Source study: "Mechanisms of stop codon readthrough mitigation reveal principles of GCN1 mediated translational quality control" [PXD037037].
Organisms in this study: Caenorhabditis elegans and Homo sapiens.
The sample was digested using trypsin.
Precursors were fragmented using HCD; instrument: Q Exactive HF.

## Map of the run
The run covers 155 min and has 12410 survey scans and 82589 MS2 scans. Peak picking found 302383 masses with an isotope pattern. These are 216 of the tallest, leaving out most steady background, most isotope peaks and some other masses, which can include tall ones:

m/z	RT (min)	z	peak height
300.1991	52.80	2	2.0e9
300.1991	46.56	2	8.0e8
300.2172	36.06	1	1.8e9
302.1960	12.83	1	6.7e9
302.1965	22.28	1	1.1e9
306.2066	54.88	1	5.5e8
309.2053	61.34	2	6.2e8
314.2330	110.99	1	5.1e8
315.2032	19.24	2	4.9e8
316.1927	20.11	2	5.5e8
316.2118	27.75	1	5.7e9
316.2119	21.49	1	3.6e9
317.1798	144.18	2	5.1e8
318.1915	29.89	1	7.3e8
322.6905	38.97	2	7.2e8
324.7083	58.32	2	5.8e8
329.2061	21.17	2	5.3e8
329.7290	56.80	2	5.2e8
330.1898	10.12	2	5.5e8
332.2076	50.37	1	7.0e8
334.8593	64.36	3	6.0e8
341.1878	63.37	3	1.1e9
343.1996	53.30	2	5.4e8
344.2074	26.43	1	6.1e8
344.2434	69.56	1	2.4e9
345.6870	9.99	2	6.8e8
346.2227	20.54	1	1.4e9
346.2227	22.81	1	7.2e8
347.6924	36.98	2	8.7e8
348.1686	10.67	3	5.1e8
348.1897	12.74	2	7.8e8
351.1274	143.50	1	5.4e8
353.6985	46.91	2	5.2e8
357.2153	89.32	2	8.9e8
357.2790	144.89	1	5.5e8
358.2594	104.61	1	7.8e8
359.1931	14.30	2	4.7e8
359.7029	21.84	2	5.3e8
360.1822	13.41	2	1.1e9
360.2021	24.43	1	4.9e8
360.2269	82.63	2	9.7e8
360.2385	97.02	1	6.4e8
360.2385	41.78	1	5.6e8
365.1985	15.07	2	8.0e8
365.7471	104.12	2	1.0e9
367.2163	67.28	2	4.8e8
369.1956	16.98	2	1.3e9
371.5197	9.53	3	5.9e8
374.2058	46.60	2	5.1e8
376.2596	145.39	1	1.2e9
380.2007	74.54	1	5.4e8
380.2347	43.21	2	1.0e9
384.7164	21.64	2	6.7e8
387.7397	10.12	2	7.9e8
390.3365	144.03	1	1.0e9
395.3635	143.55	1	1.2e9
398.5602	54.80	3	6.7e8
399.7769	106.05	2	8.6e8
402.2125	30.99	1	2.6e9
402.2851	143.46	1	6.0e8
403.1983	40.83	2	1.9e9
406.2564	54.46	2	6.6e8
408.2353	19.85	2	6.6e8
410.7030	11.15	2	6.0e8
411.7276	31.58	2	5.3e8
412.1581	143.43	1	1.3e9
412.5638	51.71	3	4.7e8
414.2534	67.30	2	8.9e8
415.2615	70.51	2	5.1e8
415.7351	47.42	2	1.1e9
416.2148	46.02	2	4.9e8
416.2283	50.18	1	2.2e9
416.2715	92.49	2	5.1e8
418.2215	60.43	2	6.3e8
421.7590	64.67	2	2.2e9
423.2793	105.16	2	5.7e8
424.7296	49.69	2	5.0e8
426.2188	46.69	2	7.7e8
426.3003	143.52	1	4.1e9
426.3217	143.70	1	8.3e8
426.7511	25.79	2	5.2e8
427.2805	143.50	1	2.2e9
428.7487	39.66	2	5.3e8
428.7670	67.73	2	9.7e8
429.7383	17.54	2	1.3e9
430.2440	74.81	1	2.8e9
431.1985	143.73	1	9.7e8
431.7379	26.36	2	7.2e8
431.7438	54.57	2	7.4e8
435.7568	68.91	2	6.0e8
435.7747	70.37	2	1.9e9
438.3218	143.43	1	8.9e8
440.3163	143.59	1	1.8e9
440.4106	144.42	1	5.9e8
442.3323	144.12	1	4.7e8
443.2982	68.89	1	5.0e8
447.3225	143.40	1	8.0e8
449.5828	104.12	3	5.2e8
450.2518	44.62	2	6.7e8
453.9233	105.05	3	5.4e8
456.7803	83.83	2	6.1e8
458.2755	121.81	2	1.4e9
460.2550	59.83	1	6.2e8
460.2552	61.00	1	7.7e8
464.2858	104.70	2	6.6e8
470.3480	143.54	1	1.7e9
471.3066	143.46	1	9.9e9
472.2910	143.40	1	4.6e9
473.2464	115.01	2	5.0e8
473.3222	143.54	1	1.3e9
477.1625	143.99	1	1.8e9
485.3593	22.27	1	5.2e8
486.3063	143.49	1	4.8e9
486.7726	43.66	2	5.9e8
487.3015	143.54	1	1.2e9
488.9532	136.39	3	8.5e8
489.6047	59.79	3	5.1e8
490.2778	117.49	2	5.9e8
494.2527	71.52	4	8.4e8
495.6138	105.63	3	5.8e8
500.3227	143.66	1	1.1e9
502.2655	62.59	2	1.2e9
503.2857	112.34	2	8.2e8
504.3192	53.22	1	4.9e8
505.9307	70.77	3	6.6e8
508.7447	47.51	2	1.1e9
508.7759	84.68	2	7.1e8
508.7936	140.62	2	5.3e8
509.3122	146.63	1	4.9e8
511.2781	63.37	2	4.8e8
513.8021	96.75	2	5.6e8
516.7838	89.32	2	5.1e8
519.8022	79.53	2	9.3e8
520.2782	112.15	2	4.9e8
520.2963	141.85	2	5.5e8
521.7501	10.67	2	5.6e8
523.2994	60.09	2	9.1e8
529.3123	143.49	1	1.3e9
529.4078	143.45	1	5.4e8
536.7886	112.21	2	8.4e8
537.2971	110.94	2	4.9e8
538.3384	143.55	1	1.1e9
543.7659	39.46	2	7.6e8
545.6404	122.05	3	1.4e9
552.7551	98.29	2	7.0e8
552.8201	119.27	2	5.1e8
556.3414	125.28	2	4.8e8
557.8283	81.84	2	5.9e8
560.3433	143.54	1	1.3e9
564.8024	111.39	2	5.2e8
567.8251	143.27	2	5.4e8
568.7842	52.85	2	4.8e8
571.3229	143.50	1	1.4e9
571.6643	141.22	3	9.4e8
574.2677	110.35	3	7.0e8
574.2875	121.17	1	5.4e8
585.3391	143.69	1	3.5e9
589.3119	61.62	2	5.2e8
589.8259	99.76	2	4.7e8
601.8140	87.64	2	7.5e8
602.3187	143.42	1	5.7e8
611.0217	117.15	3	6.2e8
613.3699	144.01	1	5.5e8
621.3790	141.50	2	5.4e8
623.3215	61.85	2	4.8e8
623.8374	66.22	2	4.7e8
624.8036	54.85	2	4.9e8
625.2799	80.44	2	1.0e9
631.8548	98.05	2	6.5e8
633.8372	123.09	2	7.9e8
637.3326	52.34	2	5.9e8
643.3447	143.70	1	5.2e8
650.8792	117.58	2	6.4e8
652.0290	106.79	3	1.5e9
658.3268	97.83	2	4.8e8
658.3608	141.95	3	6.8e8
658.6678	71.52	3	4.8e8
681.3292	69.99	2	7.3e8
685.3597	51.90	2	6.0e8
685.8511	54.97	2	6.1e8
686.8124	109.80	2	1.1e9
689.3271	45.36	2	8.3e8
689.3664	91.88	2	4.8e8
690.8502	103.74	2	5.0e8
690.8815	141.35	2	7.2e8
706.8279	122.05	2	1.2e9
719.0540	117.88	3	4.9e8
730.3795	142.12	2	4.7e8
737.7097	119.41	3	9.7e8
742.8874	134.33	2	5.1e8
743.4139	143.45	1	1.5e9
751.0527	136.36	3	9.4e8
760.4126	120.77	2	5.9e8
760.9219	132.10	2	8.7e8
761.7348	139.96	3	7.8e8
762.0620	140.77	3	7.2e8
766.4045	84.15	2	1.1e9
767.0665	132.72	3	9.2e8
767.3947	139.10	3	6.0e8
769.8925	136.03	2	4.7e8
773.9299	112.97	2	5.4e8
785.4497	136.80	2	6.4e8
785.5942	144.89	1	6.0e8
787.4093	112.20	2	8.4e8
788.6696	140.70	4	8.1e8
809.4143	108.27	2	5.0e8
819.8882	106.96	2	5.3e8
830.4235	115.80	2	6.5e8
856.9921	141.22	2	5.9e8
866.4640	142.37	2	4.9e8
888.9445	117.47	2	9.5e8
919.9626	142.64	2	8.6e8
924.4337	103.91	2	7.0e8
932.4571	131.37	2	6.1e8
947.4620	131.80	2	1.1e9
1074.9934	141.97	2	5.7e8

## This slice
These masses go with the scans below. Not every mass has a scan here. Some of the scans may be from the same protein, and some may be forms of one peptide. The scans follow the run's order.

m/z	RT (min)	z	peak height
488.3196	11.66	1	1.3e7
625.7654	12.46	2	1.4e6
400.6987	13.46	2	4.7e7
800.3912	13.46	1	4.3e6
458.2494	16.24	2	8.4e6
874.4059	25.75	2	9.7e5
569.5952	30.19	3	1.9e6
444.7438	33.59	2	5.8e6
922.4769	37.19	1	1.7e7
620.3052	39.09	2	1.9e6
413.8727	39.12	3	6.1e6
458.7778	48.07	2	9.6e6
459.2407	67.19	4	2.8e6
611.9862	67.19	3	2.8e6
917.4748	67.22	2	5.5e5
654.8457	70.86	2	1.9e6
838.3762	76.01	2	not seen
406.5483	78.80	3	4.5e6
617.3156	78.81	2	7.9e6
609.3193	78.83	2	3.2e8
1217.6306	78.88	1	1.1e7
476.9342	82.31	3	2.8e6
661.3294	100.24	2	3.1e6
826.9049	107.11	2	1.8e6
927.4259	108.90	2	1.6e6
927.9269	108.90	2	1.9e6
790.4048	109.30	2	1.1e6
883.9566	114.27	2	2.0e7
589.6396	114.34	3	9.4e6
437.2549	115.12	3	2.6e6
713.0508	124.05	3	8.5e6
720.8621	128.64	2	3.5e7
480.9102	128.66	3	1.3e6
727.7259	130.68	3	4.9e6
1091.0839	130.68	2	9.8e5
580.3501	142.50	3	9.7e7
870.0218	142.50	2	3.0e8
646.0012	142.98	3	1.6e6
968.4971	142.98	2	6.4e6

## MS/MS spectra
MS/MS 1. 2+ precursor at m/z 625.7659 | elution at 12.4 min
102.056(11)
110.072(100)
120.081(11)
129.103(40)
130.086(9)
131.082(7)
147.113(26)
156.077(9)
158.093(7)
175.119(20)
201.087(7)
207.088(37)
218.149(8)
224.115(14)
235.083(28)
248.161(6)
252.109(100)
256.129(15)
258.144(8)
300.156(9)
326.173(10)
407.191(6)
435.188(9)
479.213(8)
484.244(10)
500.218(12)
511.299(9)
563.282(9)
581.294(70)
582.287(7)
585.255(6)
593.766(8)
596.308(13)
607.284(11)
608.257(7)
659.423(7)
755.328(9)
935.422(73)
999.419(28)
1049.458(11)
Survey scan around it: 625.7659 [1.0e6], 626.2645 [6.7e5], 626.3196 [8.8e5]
Explained peaks: y1 at 175.119 | y6 at 755.328 | y8 at 999.419 | y8++ at 500.218 | b2 at 252.109 | y1-NH3 at 158.093 | y8-CH4SO at 935.422 | y9-CH4SO at 1049.458 | b2-NH3 at 235.083 | a2 at 224.115 | precursor-CH4SO++ at 593.766 | Imm-E at 102.056 | Imm-H at 110.072
Potential peptides:
#1 HNPM(ox)SEYNSR, 0.90

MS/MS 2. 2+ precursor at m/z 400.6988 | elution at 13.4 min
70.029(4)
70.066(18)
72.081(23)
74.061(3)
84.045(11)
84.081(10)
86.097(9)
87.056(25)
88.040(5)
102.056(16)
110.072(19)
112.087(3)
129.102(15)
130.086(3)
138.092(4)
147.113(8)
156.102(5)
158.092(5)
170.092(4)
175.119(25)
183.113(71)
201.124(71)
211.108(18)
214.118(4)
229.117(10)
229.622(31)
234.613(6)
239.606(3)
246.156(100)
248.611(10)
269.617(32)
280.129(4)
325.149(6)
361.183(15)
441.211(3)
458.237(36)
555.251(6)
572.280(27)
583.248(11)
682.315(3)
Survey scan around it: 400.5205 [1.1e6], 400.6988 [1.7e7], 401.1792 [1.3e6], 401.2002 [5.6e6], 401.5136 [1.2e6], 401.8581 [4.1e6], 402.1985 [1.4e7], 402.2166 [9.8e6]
Explained peaks: y1 at 175.119 | y2 at 246.156 | y3 at 361.183 | y4 at 458.237 | y4++ at 229.622 | y5 at 572.280 | b2 at 229.117 | y1-NH3 at 158.092 | y4-NH3 at 441.211 | b2-H2O at 211.108 | b3-H2O at 325.149 | a1 at 102.056 | a2 at 201.124 | internal VN at 214.118 | Imm-P at 70.066 | Imm-V at 72.081 | Imm-E-H2O at 84.045 | Imm-N at 87.056 | Imm-D at 88.040 | Imm-R-NH3 at 112.087
Potential peptides:
#1 EVNPDAR, 0.99

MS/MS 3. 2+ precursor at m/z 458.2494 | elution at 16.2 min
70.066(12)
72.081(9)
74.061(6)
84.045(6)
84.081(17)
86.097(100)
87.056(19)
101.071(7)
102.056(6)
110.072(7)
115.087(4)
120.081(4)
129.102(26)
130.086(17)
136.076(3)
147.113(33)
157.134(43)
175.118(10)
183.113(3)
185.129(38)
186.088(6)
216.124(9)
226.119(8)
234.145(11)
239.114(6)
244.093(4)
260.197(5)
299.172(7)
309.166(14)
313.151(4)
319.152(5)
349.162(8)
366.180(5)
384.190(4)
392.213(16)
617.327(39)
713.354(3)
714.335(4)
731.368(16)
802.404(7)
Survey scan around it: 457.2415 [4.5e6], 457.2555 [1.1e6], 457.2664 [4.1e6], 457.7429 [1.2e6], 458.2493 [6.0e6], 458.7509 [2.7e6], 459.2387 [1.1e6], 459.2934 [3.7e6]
Explained peaks: y1 at 147.113 | y2 at 234.145 | y4 at 392.213 | y6 at 617.327 | y6++ at 309.166 | y7 at 731.368 | y8 at 802.404 | b2 at 185.129 | b3 at 299.172 | y1-H2O at 129.102 | y1-NH3 at 130.086 | y7-H2O at 713.354 | y7-NH3 at 714.335 | a2 at 157.134 | internal AN at 186.088 | internal PQ at 226.119 | internal PQS at 313.151 | internal PQSA at 384.190 | Imm-P at 70.066 | Imm-Q-NH3 at 84.045 | Imm-K-NH3 at 84.081 | Imm-L/I at 86.097 | Imm-N at 87.056 | Imm-Q at 101.071
Potential peptides:
#1 LANPQSASK, 0.99

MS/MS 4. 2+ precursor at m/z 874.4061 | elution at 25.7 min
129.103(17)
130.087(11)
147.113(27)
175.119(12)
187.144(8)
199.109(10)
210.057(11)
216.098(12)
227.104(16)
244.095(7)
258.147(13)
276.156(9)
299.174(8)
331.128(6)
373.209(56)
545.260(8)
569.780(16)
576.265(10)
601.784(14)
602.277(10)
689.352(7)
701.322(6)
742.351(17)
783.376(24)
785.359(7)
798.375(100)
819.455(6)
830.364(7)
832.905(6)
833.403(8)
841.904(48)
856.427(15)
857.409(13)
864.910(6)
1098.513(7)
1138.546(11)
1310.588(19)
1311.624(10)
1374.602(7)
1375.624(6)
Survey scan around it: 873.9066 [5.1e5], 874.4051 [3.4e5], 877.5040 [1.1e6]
Explained peaks: y1 at 147.113 | y2 at 276.156 | y3 at 373.209 | y10++ at 601.784 | b5 at 545.260 | b6 at 602.277 | b10 at 1098.513 | b12 at 1374.602 | y1-H2O at 129.103 | y1-NH3 at 130.087 | y2-H2O at 258.147 | y10-CH4SO at 1138.546 | y10-CH4SO++ at 569.780 | a2 at 187.144 | precursor-CH4SO++ at 841.904 | precursor-H2O++ at 864.910 | internal TND at 331.128
Potential peptides:
#1 LTTNDGPRNEM(ox)EPEK selected as M+1, 0.90

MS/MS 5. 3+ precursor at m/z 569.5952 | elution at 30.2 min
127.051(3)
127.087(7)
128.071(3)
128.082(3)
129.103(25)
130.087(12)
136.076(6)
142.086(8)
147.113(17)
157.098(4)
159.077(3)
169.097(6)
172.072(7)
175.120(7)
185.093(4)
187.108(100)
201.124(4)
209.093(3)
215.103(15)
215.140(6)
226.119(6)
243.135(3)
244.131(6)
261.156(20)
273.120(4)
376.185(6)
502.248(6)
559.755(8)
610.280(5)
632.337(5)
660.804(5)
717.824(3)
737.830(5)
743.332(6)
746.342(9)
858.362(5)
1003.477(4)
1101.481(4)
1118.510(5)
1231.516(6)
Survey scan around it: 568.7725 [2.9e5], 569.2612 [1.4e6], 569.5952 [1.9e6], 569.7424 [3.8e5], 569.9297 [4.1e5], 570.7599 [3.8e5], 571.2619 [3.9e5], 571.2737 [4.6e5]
Explained peaks: y1 at 147.113 | y2 at 261.156 | y3 at 376.185 | y9 at 1003.477 | y9++ at 502.248 | y10 at 1118.510 | y10++ at 559.755 | y11++ at 610.280 | y12++ at 660.804 | y13++ at 717.824 | y14++ at 746.342 | b2 at 215.103 | y1-H2O at 129.103 | y1-NH3 at 130.087 | y10-NH3 at 1101.481 | y14-NH3++ at 737.830 | a2 at 187.108 | a3 at 244.131 | internal VG at 157.098 | internal GN at 172.072 | internal GNT at 273.120
Potential peptides:
#1 DVGNTTN(deam)GERGIDDNK selected as M+1, 0.80

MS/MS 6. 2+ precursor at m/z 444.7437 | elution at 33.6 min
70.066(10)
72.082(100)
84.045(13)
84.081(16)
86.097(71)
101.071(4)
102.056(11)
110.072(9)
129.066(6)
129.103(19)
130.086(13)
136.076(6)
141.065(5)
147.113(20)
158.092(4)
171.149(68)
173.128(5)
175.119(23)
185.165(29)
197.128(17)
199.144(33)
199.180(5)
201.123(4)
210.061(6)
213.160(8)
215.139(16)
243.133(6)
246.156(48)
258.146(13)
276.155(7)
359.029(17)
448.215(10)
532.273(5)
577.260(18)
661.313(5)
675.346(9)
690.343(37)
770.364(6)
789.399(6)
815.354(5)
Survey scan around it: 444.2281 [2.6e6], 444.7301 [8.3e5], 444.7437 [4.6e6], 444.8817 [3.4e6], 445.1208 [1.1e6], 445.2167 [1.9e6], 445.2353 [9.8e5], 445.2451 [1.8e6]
Explained peaks: y1 at 175.119 | y2 at 246.156 | y4 at 448.215 | y5 at 577.260 | y6 at 690.343 | b2 at 199.144 | y1-NH3 at 158.092 | a2 at 171.149 | internal VL-CO at 185.165 | internal VL at 213.160 | internal LE-CO at 215.139 | internal LE at 243.133 | Imm-V at 72.082 | Imm-E-H2O at 84.045 | Imm-L/I at 86.097 | Imm-E at 102.056
Potential peptides:
#1 VVLESDAR, 0.99

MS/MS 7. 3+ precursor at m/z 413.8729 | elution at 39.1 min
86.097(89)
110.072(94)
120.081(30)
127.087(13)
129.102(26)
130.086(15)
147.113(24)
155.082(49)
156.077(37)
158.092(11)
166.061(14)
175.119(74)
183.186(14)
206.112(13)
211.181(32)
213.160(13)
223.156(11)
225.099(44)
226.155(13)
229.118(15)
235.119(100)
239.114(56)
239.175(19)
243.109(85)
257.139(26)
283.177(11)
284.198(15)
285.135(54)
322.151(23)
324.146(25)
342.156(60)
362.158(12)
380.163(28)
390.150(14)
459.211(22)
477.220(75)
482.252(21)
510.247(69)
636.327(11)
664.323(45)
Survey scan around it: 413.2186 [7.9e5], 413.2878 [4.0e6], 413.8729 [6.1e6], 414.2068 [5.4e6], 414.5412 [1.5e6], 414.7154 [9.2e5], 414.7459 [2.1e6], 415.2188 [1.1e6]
Explained peaks: y1 at 156.077 | y2 at 243.109 | y4 at 477.220 | y4++ at 239.114 | b2 at 285.135 | b3 at 342.156 | b5 at 510.247 | b7 at 664.323 | y2-H2O at 225.099 | y3-H2O at 362.158 | y4-H2O at 459.211 | b3-H2O at 324.146 | a2 at 257.139 | a5 at 482.252 | a7 at 636.327 | internal GP-CO at 127.087 | internal GP at 155.082 | internal PH at 235.119 | internal PHS at 322.151 | Imm-H at 110.072 | Imm-F at 120.081
Potential peptides:
#1 HFGPAPGVPHSH, 0.99

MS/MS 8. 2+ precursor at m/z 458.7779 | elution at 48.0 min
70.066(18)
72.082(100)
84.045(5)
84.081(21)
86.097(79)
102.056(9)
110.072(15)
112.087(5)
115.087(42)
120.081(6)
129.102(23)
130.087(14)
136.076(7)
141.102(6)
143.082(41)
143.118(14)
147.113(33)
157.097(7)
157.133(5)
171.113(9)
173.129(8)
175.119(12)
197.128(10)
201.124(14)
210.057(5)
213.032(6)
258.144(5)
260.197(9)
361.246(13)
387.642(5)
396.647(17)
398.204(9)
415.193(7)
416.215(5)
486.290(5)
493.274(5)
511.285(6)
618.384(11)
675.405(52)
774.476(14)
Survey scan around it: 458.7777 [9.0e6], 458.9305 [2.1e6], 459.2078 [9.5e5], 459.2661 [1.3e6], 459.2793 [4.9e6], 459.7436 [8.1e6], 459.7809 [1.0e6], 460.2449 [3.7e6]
Explained peaks: y1 at 147.113 | y2 at 260.197 | y3 at 361.246 | y6 at 618.384 | y7 at 675.405 | y8 at 774.476 | b2 at 143.082 | y1-H2O at 129.102 | y1-NH3 at 130.087 | a2 at 115.087 | internal AV-CO at 143.118 | internal VG at 157.097 | internal AV at 171.113 | internal TV-CO at 173.129 | internal TV at 201.124 | internal GTV at 258.144 | Imm-V at 72.082 | Imm-K-NH3 at 84.081 | Imm-L/I at 86.097
Potential peptides:
#1 AAVGGTVTIK, 0.99

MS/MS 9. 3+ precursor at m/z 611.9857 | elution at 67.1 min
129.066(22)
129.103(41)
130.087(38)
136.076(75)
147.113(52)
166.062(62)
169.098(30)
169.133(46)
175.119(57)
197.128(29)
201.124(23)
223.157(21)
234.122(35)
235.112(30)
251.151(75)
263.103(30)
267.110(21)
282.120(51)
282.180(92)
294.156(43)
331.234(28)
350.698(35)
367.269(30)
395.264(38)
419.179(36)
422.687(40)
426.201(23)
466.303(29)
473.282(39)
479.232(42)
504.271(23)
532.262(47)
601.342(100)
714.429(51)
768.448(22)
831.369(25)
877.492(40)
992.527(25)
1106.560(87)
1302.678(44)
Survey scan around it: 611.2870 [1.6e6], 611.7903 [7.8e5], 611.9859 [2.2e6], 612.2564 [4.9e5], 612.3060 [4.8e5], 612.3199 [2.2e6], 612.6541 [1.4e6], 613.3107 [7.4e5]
Explained peaks: y1 at 175.119 | y4 at 473.282 | y5 at 601.342 | y6 at 714.429 | y7 at 877.492 | y8 at 992.527 | y9 at 1106.560 | y11 at 1302.678 | b2 at 251.151 | b5 at 532.262 | b9++ at 479.232 | a2 at 223.157 | a5 at 504.271 | internal PV-CO at 169.133 | internal PV at 197.128 | internal HSG at 282.120 | internal HSGH at 419.179 | internal PVND at 426.201 | Imm-Y at 136.076
Potential peptides:
#1 IHSGHPVNDYIQQAVR, 0.99

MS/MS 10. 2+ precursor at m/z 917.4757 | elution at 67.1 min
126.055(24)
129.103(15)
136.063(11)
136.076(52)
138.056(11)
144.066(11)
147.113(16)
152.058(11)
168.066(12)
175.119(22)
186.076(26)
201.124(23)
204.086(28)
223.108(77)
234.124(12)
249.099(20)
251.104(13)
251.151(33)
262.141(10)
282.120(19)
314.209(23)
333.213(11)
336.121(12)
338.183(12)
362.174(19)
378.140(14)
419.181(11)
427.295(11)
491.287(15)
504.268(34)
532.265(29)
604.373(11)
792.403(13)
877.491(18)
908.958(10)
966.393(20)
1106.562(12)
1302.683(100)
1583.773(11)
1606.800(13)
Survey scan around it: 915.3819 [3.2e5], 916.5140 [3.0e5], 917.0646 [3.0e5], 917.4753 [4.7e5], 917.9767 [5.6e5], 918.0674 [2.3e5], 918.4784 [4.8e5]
Same neutral mass as scan 9, at another charge and at about the same time. The peaks in common include that scan's b2, b5, y1, y7, y9 and y11.
Explained peaks: y1 at 175.119 | y7 at 877.491 | y9 at 1106.562 | y11 at 1302.683 | y14++ at 792.403 | b2 at 251.151 | b3 at 338.183 | b5 at 532.265 | a5 at 504.268 | precursor-NH3++ at 908.958 | internal HSG at 282.120 | internal HSGH at 419.181 | Imm-Y at 136.076
Potential peptides:
#1 IHSGHPVNDYIQQAVR, 0.90

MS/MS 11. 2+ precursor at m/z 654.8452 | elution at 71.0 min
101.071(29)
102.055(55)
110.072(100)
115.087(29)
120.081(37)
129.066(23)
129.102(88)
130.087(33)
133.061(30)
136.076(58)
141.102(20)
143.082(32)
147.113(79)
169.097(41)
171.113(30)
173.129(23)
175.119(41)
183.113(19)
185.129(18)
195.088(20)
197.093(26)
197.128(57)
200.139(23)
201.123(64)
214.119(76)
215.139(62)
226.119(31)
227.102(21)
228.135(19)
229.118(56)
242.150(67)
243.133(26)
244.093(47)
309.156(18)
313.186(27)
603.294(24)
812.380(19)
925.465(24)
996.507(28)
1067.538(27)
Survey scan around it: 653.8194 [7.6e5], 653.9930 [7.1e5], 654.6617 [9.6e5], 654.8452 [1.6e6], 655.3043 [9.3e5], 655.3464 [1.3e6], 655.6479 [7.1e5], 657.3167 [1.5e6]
Explained peaks: y1 at 147.113 | y7 at 812.380 | y8 at 925.465 | y9 at 996.507 | y10 at 1067.538 | b2 at 143.082 | b3 at 242.150 | b4 at 313.186 | y1-H2O at 129.102 | y1-NH3 at 130.087 | a2 at 115.087 | Imm-E at 102.055 | Imm-Y at 136.076
Potential peptides:
#1 AAVAALENTYGTK, 0.99

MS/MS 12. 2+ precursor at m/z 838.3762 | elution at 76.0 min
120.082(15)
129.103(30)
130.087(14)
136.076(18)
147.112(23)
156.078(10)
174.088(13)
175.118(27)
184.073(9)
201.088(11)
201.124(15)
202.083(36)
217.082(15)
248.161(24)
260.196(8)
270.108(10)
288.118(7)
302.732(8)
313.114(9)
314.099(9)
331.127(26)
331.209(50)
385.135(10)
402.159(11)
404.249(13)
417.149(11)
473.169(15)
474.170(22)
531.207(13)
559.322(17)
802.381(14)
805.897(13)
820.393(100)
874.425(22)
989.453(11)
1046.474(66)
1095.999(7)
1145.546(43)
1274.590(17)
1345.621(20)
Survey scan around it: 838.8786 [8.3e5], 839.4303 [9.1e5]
Explained peaks: y1 at 175.118 | y3 at 331.209 | y5 at 559.322 | y8 at 874.425 | y9 at 989.453 | y10 at 1046.474 | y11 at 1145.546 | y12 at 1274.590 | y13 at 1345.621 | b2 at 202.083 | b3 at 331.127 | b4 at 402.159 | b5 at 531.207 | b2-H2O at 184.073 | b3-H2O at 313.114 | b3-NH3 at 314.099 | b4-NH3 at 385.135 | a2 at 174.088 | internal EA at 201.088 | internal SE at 217.082 | internal SEA-H2O at 270.108 | internal SEA at 288.118
Potential peptides:
#1 NSEAEVGDAEDLDGVR, 0.99

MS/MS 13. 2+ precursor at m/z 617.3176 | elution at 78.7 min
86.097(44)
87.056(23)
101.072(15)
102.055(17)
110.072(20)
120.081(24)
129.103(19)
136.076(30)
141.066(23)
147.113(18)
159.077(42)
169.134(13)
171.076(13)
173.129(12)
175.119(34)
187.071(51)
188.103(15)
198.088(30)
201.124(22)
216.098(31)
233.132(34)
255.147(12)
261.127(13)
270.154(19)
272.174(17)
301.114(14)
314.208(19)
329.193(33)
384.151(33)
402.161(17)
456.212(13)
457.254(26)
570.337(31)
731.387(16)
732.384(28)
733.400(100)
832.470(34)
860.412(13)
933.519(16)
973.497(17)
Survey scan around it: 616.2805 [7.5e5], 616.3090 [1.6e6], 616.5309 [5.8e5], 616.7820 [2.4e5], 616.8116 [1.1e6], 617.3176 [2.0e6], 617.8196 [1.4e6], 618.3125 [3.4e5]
Explained peaks: none
Potential peptides: unknown

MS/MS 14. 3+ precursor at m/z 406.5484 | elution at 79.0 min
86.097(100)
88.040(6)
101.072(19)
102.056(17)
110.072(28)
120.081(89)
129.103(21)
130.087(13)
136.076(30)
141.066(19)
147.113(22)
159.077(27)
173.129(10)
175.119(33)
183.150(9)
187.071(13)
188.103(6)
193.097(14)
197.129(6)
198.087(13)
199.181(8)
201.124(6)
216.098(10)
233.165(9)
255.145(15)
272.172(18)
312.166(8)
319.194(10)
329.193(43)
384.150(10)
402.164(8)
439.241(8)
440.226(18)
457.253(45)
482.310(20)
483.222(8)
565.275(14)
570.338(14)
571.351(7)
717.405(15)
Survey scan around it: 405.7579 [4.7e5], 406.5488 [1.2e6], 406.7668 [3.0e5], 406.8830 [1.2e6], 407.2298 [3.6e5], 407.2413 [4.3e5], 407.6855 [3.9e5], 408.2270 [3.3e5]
Explained peaks: y1 at 175.119 | y2 at 272.172 | y3 at 329.193 | y4 at 457.253 | y5 at 570.338 | y6 at 717.405 | b2 at 187.071 | b4 at 402.164 | y2-NH3 at 255.145 | y3-NH3 at 312.166 | y4-H2O at 439.241 | y4-NH3 at 440.226 | b4-H2O at 384.150 | b5-H2O at 483.222 | a2 at 159.077 | internal TV-CO at 173.129 | internal NT-CO at 188.103 | internal NT-H2O at 198.087 | internal TV at 201.124 | internal NT at 216.098 | Imm-L/I at 86.097 | Imm-Q at 101.072 | Imm-E at 102.056 | Imm-F at 120.081
Potential peptides:
#1 GENTVFLQGPR, 0.99

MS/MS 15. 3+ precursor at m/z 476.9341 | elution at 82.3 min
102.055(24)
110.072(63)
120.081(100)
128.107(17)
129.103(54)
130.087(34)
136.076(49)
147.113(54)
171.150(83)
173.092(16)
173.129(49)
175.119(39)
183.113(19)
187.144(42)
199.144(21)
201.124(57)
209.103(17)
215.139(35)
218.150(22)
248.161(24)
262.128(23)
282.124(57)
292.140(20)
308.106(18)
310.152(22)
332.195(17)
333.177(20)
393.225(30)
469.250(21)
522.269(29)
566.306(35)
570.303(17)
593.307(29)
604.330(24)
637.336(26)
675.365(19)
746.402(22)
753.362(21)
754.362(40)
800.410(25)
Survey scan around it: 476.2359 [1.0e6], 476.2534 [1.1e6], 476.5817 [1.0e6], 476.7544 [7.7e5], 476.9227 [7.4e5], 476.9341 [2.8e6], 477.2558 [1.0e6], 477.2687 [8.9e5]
Explained peaks: y1 at 147.113 | y2 at 248.161 | y6 at 604.330 | y7 at 675.365 | y8 at 746.402 | b2 at 215.139 | b5 at 570.303 | y1-H2O at 129.103 | y1-NH3 at 130.087 | a2 at 187.144 | internal TAH-H2O at 292.140 | internal TAH at 310.152 | internal FIA at 332.195 | Imm-E at 102.055 | Imm-H at 110.072 | Imm-F at 120.081
Potential peptides:
#1 ITAHFIAAGGEITK, 0.99

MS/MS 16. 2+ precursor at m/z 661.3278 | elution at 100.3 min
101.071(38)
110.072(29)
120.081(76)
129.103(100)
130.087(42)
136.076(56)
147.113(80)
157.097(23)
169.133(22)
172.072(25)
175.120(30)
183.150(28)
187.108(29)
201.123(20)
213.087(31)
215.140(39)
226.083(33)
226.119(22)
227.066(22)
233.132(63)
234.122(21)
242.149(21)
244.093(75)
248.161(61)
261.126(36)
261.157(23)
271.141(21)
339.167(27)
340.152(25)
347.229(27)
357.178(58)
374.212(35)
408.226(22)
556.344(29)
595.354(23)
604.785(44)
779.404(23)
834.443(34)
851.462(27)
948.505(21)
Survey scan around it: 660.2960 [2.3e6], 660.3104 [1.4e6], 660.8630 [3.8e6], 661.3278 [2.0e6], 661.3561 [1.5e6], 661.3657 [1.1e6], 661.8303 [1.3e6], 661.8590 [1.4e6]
Explained peaks: y1 at 147.113 | y2 at 261.157 | y3 at 408.226 | y11++ at 604.785 | y1-H2O at 129.103 | y1-NH3 at 130.087 | a2 at 183.150 | Imm-F at 120.081
Potential peptides:
#1 LPDGVM(ox)DGIFNK, 0.90

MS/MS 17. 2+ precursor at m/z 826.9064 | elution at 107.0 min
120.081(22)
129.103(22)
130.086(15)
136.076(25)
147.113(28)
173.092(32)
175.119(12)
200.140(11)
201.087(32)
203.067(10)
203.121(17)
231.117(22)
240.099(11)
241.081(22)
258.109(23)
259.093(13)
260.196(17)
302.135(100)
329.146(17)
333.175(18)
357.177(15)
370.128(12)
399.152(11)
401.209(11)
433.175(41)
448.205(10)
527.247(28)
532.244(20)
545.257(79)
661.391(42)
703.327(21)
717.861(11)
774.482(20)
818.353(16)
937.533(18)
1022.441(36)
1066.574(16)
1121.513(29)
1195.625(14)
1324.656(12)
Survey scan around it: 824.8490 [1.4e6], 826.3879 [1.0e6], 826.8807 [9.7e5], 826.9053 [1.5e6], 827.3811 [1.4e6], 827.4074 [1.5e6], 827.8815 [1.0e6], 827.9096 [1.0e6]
Explained peaks: y1 at 147.113 | y2 at 260.196 | y6 at 661.391 | y7 at 774.482 | y8 at 937.533 | y9 at 1066.574 | y10 at 1195.625 | y11 at 1324.656 | b2 at 201.087 | b3 at 329.146 | y1-H2O at 129.103 | y1-NH3 at 130.086 | y12-H2O++ at 717.861 | a2 at 173.092 | Imm-Y at 136.076
Potential peptides:
#1 AEQEEEYISNSLLK, 0.99

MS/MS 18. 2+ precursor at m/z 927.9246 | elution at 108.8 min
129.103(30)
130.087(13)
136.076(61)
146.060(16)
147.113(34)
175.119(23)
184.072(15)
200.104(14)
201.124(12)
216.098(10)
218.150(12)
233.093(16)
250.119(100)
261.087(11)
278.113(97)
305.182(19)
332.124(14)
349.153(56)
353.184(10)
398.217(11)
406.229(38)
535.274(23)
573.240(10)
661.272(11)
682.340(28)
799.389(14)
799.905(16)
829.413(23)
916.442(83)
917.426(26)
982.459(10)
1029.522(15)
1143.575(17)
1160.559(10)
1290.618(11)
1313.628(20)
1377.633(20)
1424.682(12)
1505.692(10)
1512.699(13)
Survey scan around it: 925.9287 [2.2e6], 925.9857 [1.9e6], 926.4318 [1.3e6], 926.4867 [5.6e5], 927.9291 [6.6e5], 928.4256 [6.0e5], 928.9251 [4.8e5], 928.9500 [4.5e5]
Explained peaks: y1 at 147.113 | y2 at 218.150 | y3 at 305.182 | y4 at 406.229 | y5 at 535.274 | y6 at 682.340 | y7 at 829.413 | y8 at 916.442 | y9 at 1029.522 | y10 at 1143.575 | y11 at 1290.618 | y12 at 1377.633 | y13 at 1505.692 | b2 at 278.113 | b3 at 349.153 | y1-H2O at 129.103 | y1-NH3 at 130.087 | y2-NH3 at 201.124 | y12-CH4SO at 1313.628 | b2-NH3 at 261.087 | b3-NH3 at 332.124 | a2 at 250.119 | internal AQ at 200.104 | internal QS at 216.098 | Imm-Y at 136.076
Potential peptides:
#1 NYAQSM(ox)NISFFETSAK selected as M+1, 0.99

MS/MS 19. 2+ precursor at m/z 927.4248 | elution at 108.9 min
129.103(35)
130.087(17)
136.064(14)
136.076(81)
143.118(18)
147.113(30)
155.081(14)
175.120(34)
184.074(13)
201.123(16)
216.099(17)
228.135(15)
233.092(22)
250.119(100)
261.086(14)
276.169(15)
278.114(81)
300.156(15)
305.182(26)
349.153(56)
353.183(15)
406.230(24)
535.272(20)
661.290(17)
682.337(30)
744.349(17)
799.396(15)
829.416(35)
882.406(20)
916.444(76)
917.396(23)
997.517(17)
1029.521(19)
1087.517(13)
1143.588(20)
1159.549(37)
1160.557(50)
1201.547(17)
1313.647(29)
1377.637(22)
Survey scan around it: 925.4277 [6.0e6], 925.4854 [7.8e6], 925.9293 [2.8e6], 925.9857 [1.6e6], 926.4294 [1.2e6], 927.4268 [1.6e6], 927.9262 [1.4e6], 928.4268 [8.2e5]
Explained peaks: y1 at 147.113 | y3 at 305.182 | y4 at 406.230 | y5 at 535.272 | y6 at 682.337 | y7 at 829.416 | y8 at 916.444 | y9 at 1029.521 | y12 at 1377.637 | b2 at 278.114 | b3 at 349.153 | y1-H2O at 129.103 | y1-NH3 at 130.087 | y2-NH3 at 201.123 | y12-CH4SO at 1313.647 | y13-H2O++ at 744.349 | b2-NH3 at 261.086 | a2 at 250.119 | internal QS at 216.099 | internal NI at 228.135 | Imm-Y at 136.076
Potential peptides:
#1 NYAQSM(ox)NISFFETSAK, 0.99

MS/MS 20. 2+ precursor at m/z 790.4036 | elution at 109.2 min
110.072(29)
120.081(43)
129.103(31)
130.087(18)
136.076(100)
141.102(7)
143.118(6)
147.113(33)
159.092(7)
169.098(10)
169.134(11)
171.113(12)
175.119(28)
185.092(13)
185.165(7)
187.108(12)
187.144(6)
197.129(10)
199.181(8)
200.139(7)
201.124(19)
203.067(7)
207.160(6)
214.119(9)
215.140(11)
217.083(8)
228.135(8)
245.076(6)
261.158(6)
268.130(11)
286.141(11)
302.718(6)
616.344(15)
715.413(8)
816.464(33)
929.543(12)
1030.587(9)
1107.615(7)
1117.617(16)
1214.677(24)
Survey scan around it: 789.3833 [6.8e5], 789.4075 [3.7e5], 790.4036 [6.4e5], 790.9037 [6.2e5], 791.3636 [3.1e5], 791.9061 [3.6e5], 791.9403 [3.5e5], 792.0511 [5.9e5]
Explained peaks: y1 at 175.119 | y5 at 616.344 | y6 at 715.413 | y7 at 816.464 | y8 at 929.543 | y9 at 1030.587 | y10 at 1117.617 | y11 at 1214.677 | b2 at 203.067 | internal PST-H2O at 268.130 | internal PST at 286.141 | Imm-Y at 136.076
Potential peptides:
#1 SDYPSTITVAQLER, 0.99

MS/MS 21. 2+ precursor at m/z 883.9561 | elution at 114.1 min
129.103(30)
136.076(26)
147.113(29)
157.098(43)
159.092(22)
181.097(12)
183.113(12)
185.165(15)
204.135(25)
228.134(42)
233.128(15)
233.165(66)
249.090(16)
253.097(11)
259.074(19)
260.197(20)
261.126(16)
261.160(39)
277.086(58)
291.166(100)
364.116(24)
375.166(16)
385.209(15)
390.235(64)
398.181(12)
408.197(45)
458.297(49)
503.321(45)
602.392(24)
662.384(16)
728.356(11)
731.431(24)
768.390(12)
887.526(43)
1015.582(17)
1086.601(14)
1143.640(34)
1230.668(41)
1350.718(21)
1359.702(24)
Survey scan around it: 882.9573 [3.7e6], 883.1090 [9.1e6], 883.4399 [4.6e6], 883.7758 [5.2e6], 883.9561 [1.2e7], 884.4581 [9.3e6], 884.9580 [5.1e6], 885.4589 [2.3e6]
Explained peaks: y1 at 147.113 | y2 at 204.135 | y3 at 291.166 | y4 at 390.235 | y5 at 503.321 | y6 at 602.392 | y7 at 731.431 | y9 at 887.526 | y10 at 1015.582 | y12 at 1143.640 | y13 at 1230.668 | y14 at 1359.702 | b2 at 261.160 | b3 at 408.197 | y1-H2O at 129.103 | a2 at 233.165 | internal GV at 157.098 | internal M(ox)E-CO at 249.090 | internal M(ox)E-H2O at 259.074 | internal IM(ox) at 261.126 | internal M(ox)E at 277.086 | internal M(ox)ES at 364.116 | internal GVEV at 385.209
Potential peptides:
#1 FIM(ox)ESGAQGVEVIVSGK, 0.99

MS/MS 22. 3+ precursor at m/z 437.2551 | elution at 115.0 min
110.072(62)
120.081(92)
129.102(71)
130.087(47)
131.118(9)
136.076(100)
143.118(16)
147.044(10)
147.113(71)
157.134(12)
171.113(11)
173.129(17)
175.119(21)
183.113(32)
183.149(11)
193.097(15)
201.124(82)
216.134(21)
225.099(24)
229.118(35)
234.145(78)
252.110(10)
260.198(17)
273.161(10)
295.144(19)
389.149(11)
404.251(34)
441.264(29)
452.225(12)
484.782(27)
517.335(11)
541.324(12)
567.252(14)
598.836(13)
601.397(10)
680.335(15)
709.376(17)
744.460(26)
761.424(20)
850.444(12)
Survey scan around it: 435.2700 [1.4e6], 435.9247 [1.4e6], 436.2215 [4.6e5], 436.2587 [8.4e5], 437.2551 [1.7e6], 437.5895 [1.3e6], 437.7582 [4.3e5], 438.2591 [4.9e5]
Explained peaks: y1 at 147.113 | y2 at 234.145 | y4 at 404.251 | y5 at 517.335 | y7 at 744.460 | y8++ at 441.264 | y9++ at 484.782 | y10++ at 541.324 | y11++ at 598.836 | b2 at 229.118 | b6 at 680.335 | y1-H2O at 129.102 | y1-NH3 at 130.087 | y2-H2O at 216.134 | a2 at 201.124 | internal LG-CO at 143.118 | internal LG at 171.113 | internal SH at 225.099 | internal HN at 252.110 | internal LSHN at 452.225 | Imm-H at 110.072
Potential peptides:
#1 LDLSHNLLGISK, 0.99

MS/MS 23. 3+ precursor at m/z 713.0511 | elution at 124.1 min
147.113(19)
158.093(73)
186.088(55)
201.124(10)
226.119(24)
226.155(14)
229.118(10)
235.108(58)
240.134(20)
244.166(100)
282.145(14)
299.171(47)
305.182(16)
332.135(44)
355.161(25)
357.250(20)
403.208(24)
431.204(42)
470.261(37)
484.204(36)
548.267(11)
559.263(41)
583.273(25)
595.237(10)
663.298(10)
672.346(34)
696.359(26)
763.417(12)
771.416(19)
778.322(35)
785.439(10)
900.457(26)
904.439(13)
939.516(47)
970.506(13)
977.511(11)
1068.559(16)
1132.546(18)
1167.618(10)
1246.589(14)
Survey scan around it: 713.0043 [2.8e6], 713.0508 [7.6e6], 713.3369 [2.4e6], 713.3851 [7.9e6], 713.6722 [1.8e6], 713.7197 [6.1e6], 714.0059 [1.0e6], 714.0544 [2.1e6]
Explained peaks: y1 at 147.113 | y2 at 244.166 | y3 at 357.250 | y8 at 939.516 | y8++ at 470.261 | y9 at 1068.559 | y10 at 1167.618 | b2 at 186.088 | b3 at 299.171 | b9 at 970.506 | y2-H2O at 226.155 | b3-NH3 at 282.145 | a2 at 158.093 | internal VE-CO at 201.124 | internal PQ at 226.119 | internal VE at 229.118 | internal PD(-h2o)H at 332.135 | internal EPQ at 355.161 | internal PD(-h2o)HV at 431.204 | internal EPQE at 484.204 | internal PD(-h2o)HVQ at 559.263 | internal PQEEV at 583.273 | internal PD(-h2o)HVQI at 672.346 | internal PQEEVL at 696.359
Potential peptides:
#1 NALPD(-h2o)HVQIVEPQEEVLPK, 0.35

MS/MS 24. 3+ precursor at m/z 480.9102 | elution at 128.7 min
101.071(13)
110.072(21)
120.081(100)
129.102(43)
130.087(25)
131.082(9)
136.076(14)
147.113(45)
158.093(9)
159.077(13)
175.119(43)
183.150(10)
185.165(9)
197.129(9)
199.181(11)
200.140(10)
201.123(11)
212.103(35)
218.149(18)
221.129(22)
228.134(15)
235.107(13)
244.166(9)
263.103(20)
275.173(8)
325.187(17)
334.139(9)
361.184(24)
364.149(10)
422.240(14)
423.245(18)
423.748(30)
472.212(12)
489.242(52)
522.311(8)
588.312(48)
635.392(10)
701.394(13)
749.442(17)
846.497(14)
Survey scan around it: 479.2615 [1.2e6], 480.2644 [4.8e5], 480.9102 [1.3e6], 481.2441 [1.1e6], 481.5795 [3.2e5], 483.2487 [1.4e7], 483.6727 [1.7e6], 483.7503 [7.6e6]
Explained peaks: y1 at 175.119 | y3 at 361.184 | y4 at 489.242 | y5 at 588.312 | y6 at 701.394 | b2 at 159.077 | y1-NH3 at 158.093 | y4-NH3 at 472.212 | a2 at 131.082 | internal DFA at 334.139 | internal TFD at 364.149 | Imm-Q at 101.071 | Imm-F at 120.081
Potential peptides:
#1 GTTFDFAIVQADR, 0.99

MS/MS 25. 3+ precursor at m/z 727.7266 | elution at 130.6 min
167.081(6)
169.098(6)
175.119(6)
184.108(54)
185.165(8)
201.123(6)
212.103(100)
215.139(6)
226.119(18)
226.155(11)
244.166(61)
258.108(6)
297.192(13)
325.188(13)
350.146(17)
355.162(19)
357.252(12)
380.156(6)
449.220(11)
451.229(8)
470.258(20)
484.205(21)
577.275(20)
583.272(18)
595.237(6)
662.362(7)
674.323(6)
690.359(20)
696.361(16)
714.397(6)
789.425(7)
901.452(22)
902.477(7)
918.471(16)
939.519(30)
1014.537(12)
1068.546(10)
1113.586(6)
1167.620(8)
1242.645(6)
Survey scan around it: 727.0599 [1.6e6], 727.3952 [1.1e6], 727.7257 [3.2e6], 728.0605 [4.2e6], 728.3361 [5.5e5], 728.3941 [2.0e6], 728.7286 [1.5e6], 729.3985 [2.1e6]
Explained peaks: y2 at 244.166 | y3 at 357.252 | y6 at 714.397 | y8 at 939.519 | y8++ at 470.258 | y9 at 1068.546 | y10 at 1167.620 | b2 at 212.103 | b3 at 325.188 | b6 at 674.323 | b8 at 901.452 | b8++ at 451.229 | b9 at 1014.537 | b10 at 1113.586 | b11 at 1242.645 | y2-H2O at 226.155 | y12-NH3++ at 696.361 | a2 at 184.108 | a3 at 297.192 | internal PQ at 226.119 | internal QE at 258.108 | internal PDH at 350.146 | internal EPQ at 355.162 | internal EPQE at 484.205 | internal PDHVQ at 577.275 | internal PQEEV at 583.272 | internal PDHVQI at 690.359
Potential peptides:
#1 (+26)-NALPDHVQIVEPQEEVLPK, 0.85

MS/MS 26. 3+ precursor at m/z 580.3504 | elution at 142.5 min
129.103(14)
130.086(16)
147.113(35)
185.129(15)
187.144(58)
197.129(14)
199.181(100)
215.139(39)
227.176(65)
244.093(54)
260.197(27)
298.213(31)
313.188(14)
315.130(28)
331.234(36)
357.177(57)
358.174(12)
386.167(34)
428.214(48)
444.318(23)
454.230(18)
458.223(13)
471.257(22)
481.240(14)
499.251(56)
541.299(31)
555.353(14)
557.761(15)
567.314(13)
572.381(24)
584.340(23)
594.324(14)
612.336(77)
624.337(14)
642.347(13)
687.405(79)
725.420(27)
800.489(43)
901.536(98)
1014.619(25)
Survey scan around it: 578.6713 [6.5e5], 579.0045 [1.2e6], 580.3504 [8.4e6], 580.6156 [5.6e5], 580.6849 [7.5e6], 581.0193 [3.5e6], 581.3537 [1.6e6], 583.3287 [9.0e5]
Explained peaks: y1 at 147.113 | y2 at 260.197 | y3 at 331.234 | y4 at 444.318 | y5 at 572.381 | y6 at 687.405 | y7 at 800.489 | y8 at 901.536 | y9 at 1014.619 | b2 at 227.176 | b3 at 298.213 | b7 at 612.336 | b8 at 725.420 | y1-H2O at 129.103 | y1-NH3 at 130.086 | y5-NH3 at 555.353 | b7-H2O at 594.324 | a2 at 199.181 | a7 at 584.340 | internal LA at 185.129 | internal IT-CO at 187.144 | internal IT-H2O at 197.129 | internal IT at 215.139 | internal DQ at 244.093 | internal QLA at 313.188 | internal AGGE at 315.130 | internal LDQ at 357.177 | internal DQLA at 428.214 | internal TLDQ at 458.223
Potential peptides:
#1 ILAAGGEIITLDQLALK, 0.99

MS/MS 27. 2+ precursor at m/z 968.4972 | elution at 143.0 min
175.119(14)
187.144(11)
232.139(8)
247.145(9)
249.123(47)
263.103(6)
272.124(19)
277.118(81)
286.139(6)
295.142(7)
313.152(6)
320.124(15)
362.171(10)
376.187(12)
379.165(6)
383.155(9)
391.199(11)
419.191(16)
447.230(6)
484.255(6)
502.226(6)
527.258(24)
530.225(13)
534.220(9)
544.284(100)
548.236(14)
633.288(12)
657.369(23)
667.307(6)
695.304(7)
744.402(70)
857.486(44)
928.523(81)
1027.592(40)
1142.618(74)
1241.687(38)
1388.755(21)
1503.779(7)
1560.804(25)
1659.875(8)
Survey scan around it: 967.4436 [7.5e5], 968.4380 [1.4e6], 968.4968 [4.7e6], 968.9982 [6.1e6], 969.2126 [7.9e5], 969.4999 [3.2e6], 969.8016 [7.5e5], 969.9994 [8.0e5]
Explained peaks: y1 at 175.119 | y2 at 232.139 | y4 at 447.230 | y5 at 544.284 | y6 at 657.369 | y7 at 744.402 | y8 at 857.486 | y9 at 928.523 | y10 at 1027.592 | y11 at 1142.618 | y12 at 1241.687 | y13 at 1388.755 | y14 at 1503.779 | y15 at 1560.804 | y16 at 1659.875 | b2 at 277.118 | b3 at 376.187 | b5 at 548.236 | b6 at 695.304 | y5-NH3 at 527.258 | b5-H2O at 530.225 | a2 at 249.123 | a6 at 667.307 | internal FV at 247.145 | internal DF at 263.103 | internal VGD at 272.124 | internal EVG at 286.139 | internal PSQ-H2O at 295.142 | internal PSQ at 313.152 | internal GDF at 320.124 | internal DFV at 362.171 | internal VGDF at 419.191
Potential peptides:
#1 FEVGDFVDVAISLPSQGR, 0.99

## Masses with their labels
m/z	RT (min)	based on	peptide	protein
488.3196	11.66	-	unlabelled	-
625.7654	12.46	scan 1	HNPM(ox)SEYNSR	C16C10.4
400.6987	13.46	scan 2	EVNPDAR	C16C10.4
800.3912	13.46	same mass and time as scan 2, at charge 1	EVNPDAR	C16C10.4
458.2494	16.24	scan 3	LANPQSASK	rab-35
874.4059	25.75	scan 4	LTTNDGPRNEM(ox)EPEK selected as M+1	pod-1
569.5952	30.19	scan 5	DVGNTTN(deam)GERGIDDNK selected as M+1 (uncertain)	C16C10.4, if the peptide is right
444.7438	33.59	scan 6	VVLESDAR	rab-35
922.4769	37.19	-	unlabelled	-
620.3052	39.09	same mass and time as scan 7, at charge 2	HFGPAPGVPHSH	rpl-18
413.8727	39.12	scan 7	HFGPAPGVPHSH	rpl-18
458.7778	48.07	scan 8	AAVGGTVTIK	-
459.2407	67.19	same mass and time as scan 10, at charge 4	IHSGHPVNDYIQQAVR	rps-3
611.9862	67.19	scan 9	IHSGHPVNDYIQQAVR	rps-3
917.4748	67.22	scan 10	IHSGHPVNDYIQQAVR	rps-3
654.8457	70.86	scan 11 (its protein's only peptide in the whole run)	AAVAALENTYGTK	ShKT domain-containing protein (G3MU29) (rests on one peptide)
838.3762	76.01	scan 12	NSEAEVGDAEDLDGVR	T09B9.4
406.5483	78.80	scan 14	GENTVFLQGPR	rpl-18
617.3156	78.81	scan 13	unlabelled	-
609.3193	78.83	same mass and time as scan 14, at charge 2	GENTVFLQGPR	rpl-18
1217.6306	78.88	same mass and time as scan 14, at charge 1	GENTVFLQGPR	rpl-18
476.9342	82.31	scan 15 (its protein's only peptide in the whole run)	ITAHFIAAGGEITK	Activin_recp domain-containing protein (Q6A597) (rests on one peptide)
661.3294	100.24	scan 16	LPDGVM(ox)DGIFNK	pod-1
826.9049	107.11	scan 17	AEQEEEYISNSLLK	T09B9.4
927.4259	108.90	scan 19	NYAQSM(ox)NISFFETSAK	rab-35
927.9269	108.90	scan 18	NYAQSM(ox)NISFFETSAK selected as M+1	rab-35
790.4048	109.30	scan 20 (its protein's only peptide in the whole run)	SDYPSTITVAQLER	cka-1 (rests on one peptide)
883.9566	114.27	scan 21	FIM(ox)ESGAQGVEVIVSGK	rps-3
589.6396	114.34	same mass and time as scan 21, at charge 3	FIM(ox)ESGAQGVEVIVSGK	rps-3
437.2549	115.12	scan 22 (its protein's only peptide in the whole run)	LDLSHNLLGISK	dma-1 (rests on one peptide)
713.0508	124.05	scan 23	NALPD(-h2o)HVQIVEPQEEVLPK (only a guess)	rps-3, if the peptide is right
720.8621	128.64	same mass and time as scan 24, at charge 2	GTTFDFAIVQADR	C16C10.4
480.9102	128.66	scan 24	GTTFDFAIVQADR	C16C10.4
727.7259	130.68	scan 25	(+26)-NALPDHVQIVEPQEEVLPK	rps-3
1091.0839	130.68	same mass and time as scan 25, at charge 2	(+26)-NALPDHVQIVEPQEEVLPK	rps-3
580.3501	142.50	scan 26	ILAAGGEIITLDQLALK	rpl-18
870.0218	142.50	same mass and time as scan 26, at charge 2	ILAAGGEIITLDQLALK	rpl-18
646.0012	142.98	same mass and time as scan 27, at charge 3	FEVGDFVDVAISLPSQGR	C16C10.4
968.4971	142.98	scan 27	FEVGDFVDVAISLPSQGR	C16C10.4

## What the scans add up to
- Scans 1, 2, 24 and 27: 4 peptides of Probable histone deacetylase complex subunit SAP18 (C16C10.4, Q09250). These scans cover residues 37-46, 75-81, 84-96 and 127-144 of its 166 residues. Scan 5 may belong here too.
- Scans 3, 6, 18 and 19: 3 peptides of Ras-related protein Rab-35 (rab-35, Q9U2C3). These scans cover residues 131-154 and 175-183 of its 209 residues.
- Scans 4 and 16: 2 peptides of Coronin-7 (pod-1, K8F7Z0). These scans cover residues 661-672 and 702-716 of its 1101 residues.
- Scans 7, 14 and 26: 3 peptides of Large ribosomal subunit protein eL18 (rpl-18, O45946). These scans cover residues 113-129, 133-143 and 151-162 of its 188 residues.
- Scans 9, 10, 21 and 25: 3 peptides of Small ribosomal subunit protein uS3 (rps-3, P48152). These scans cover residues 127-143, 160-175 and 204-222 of its 247 residues. Scan 23 may belong here too.
- Scans 12 and 17: 2 peptides of Uncharacterized protein T09B9.4 (T09B9.4, Q09350). These scans cover residues 58-73 and 184-197 of its 528 residues.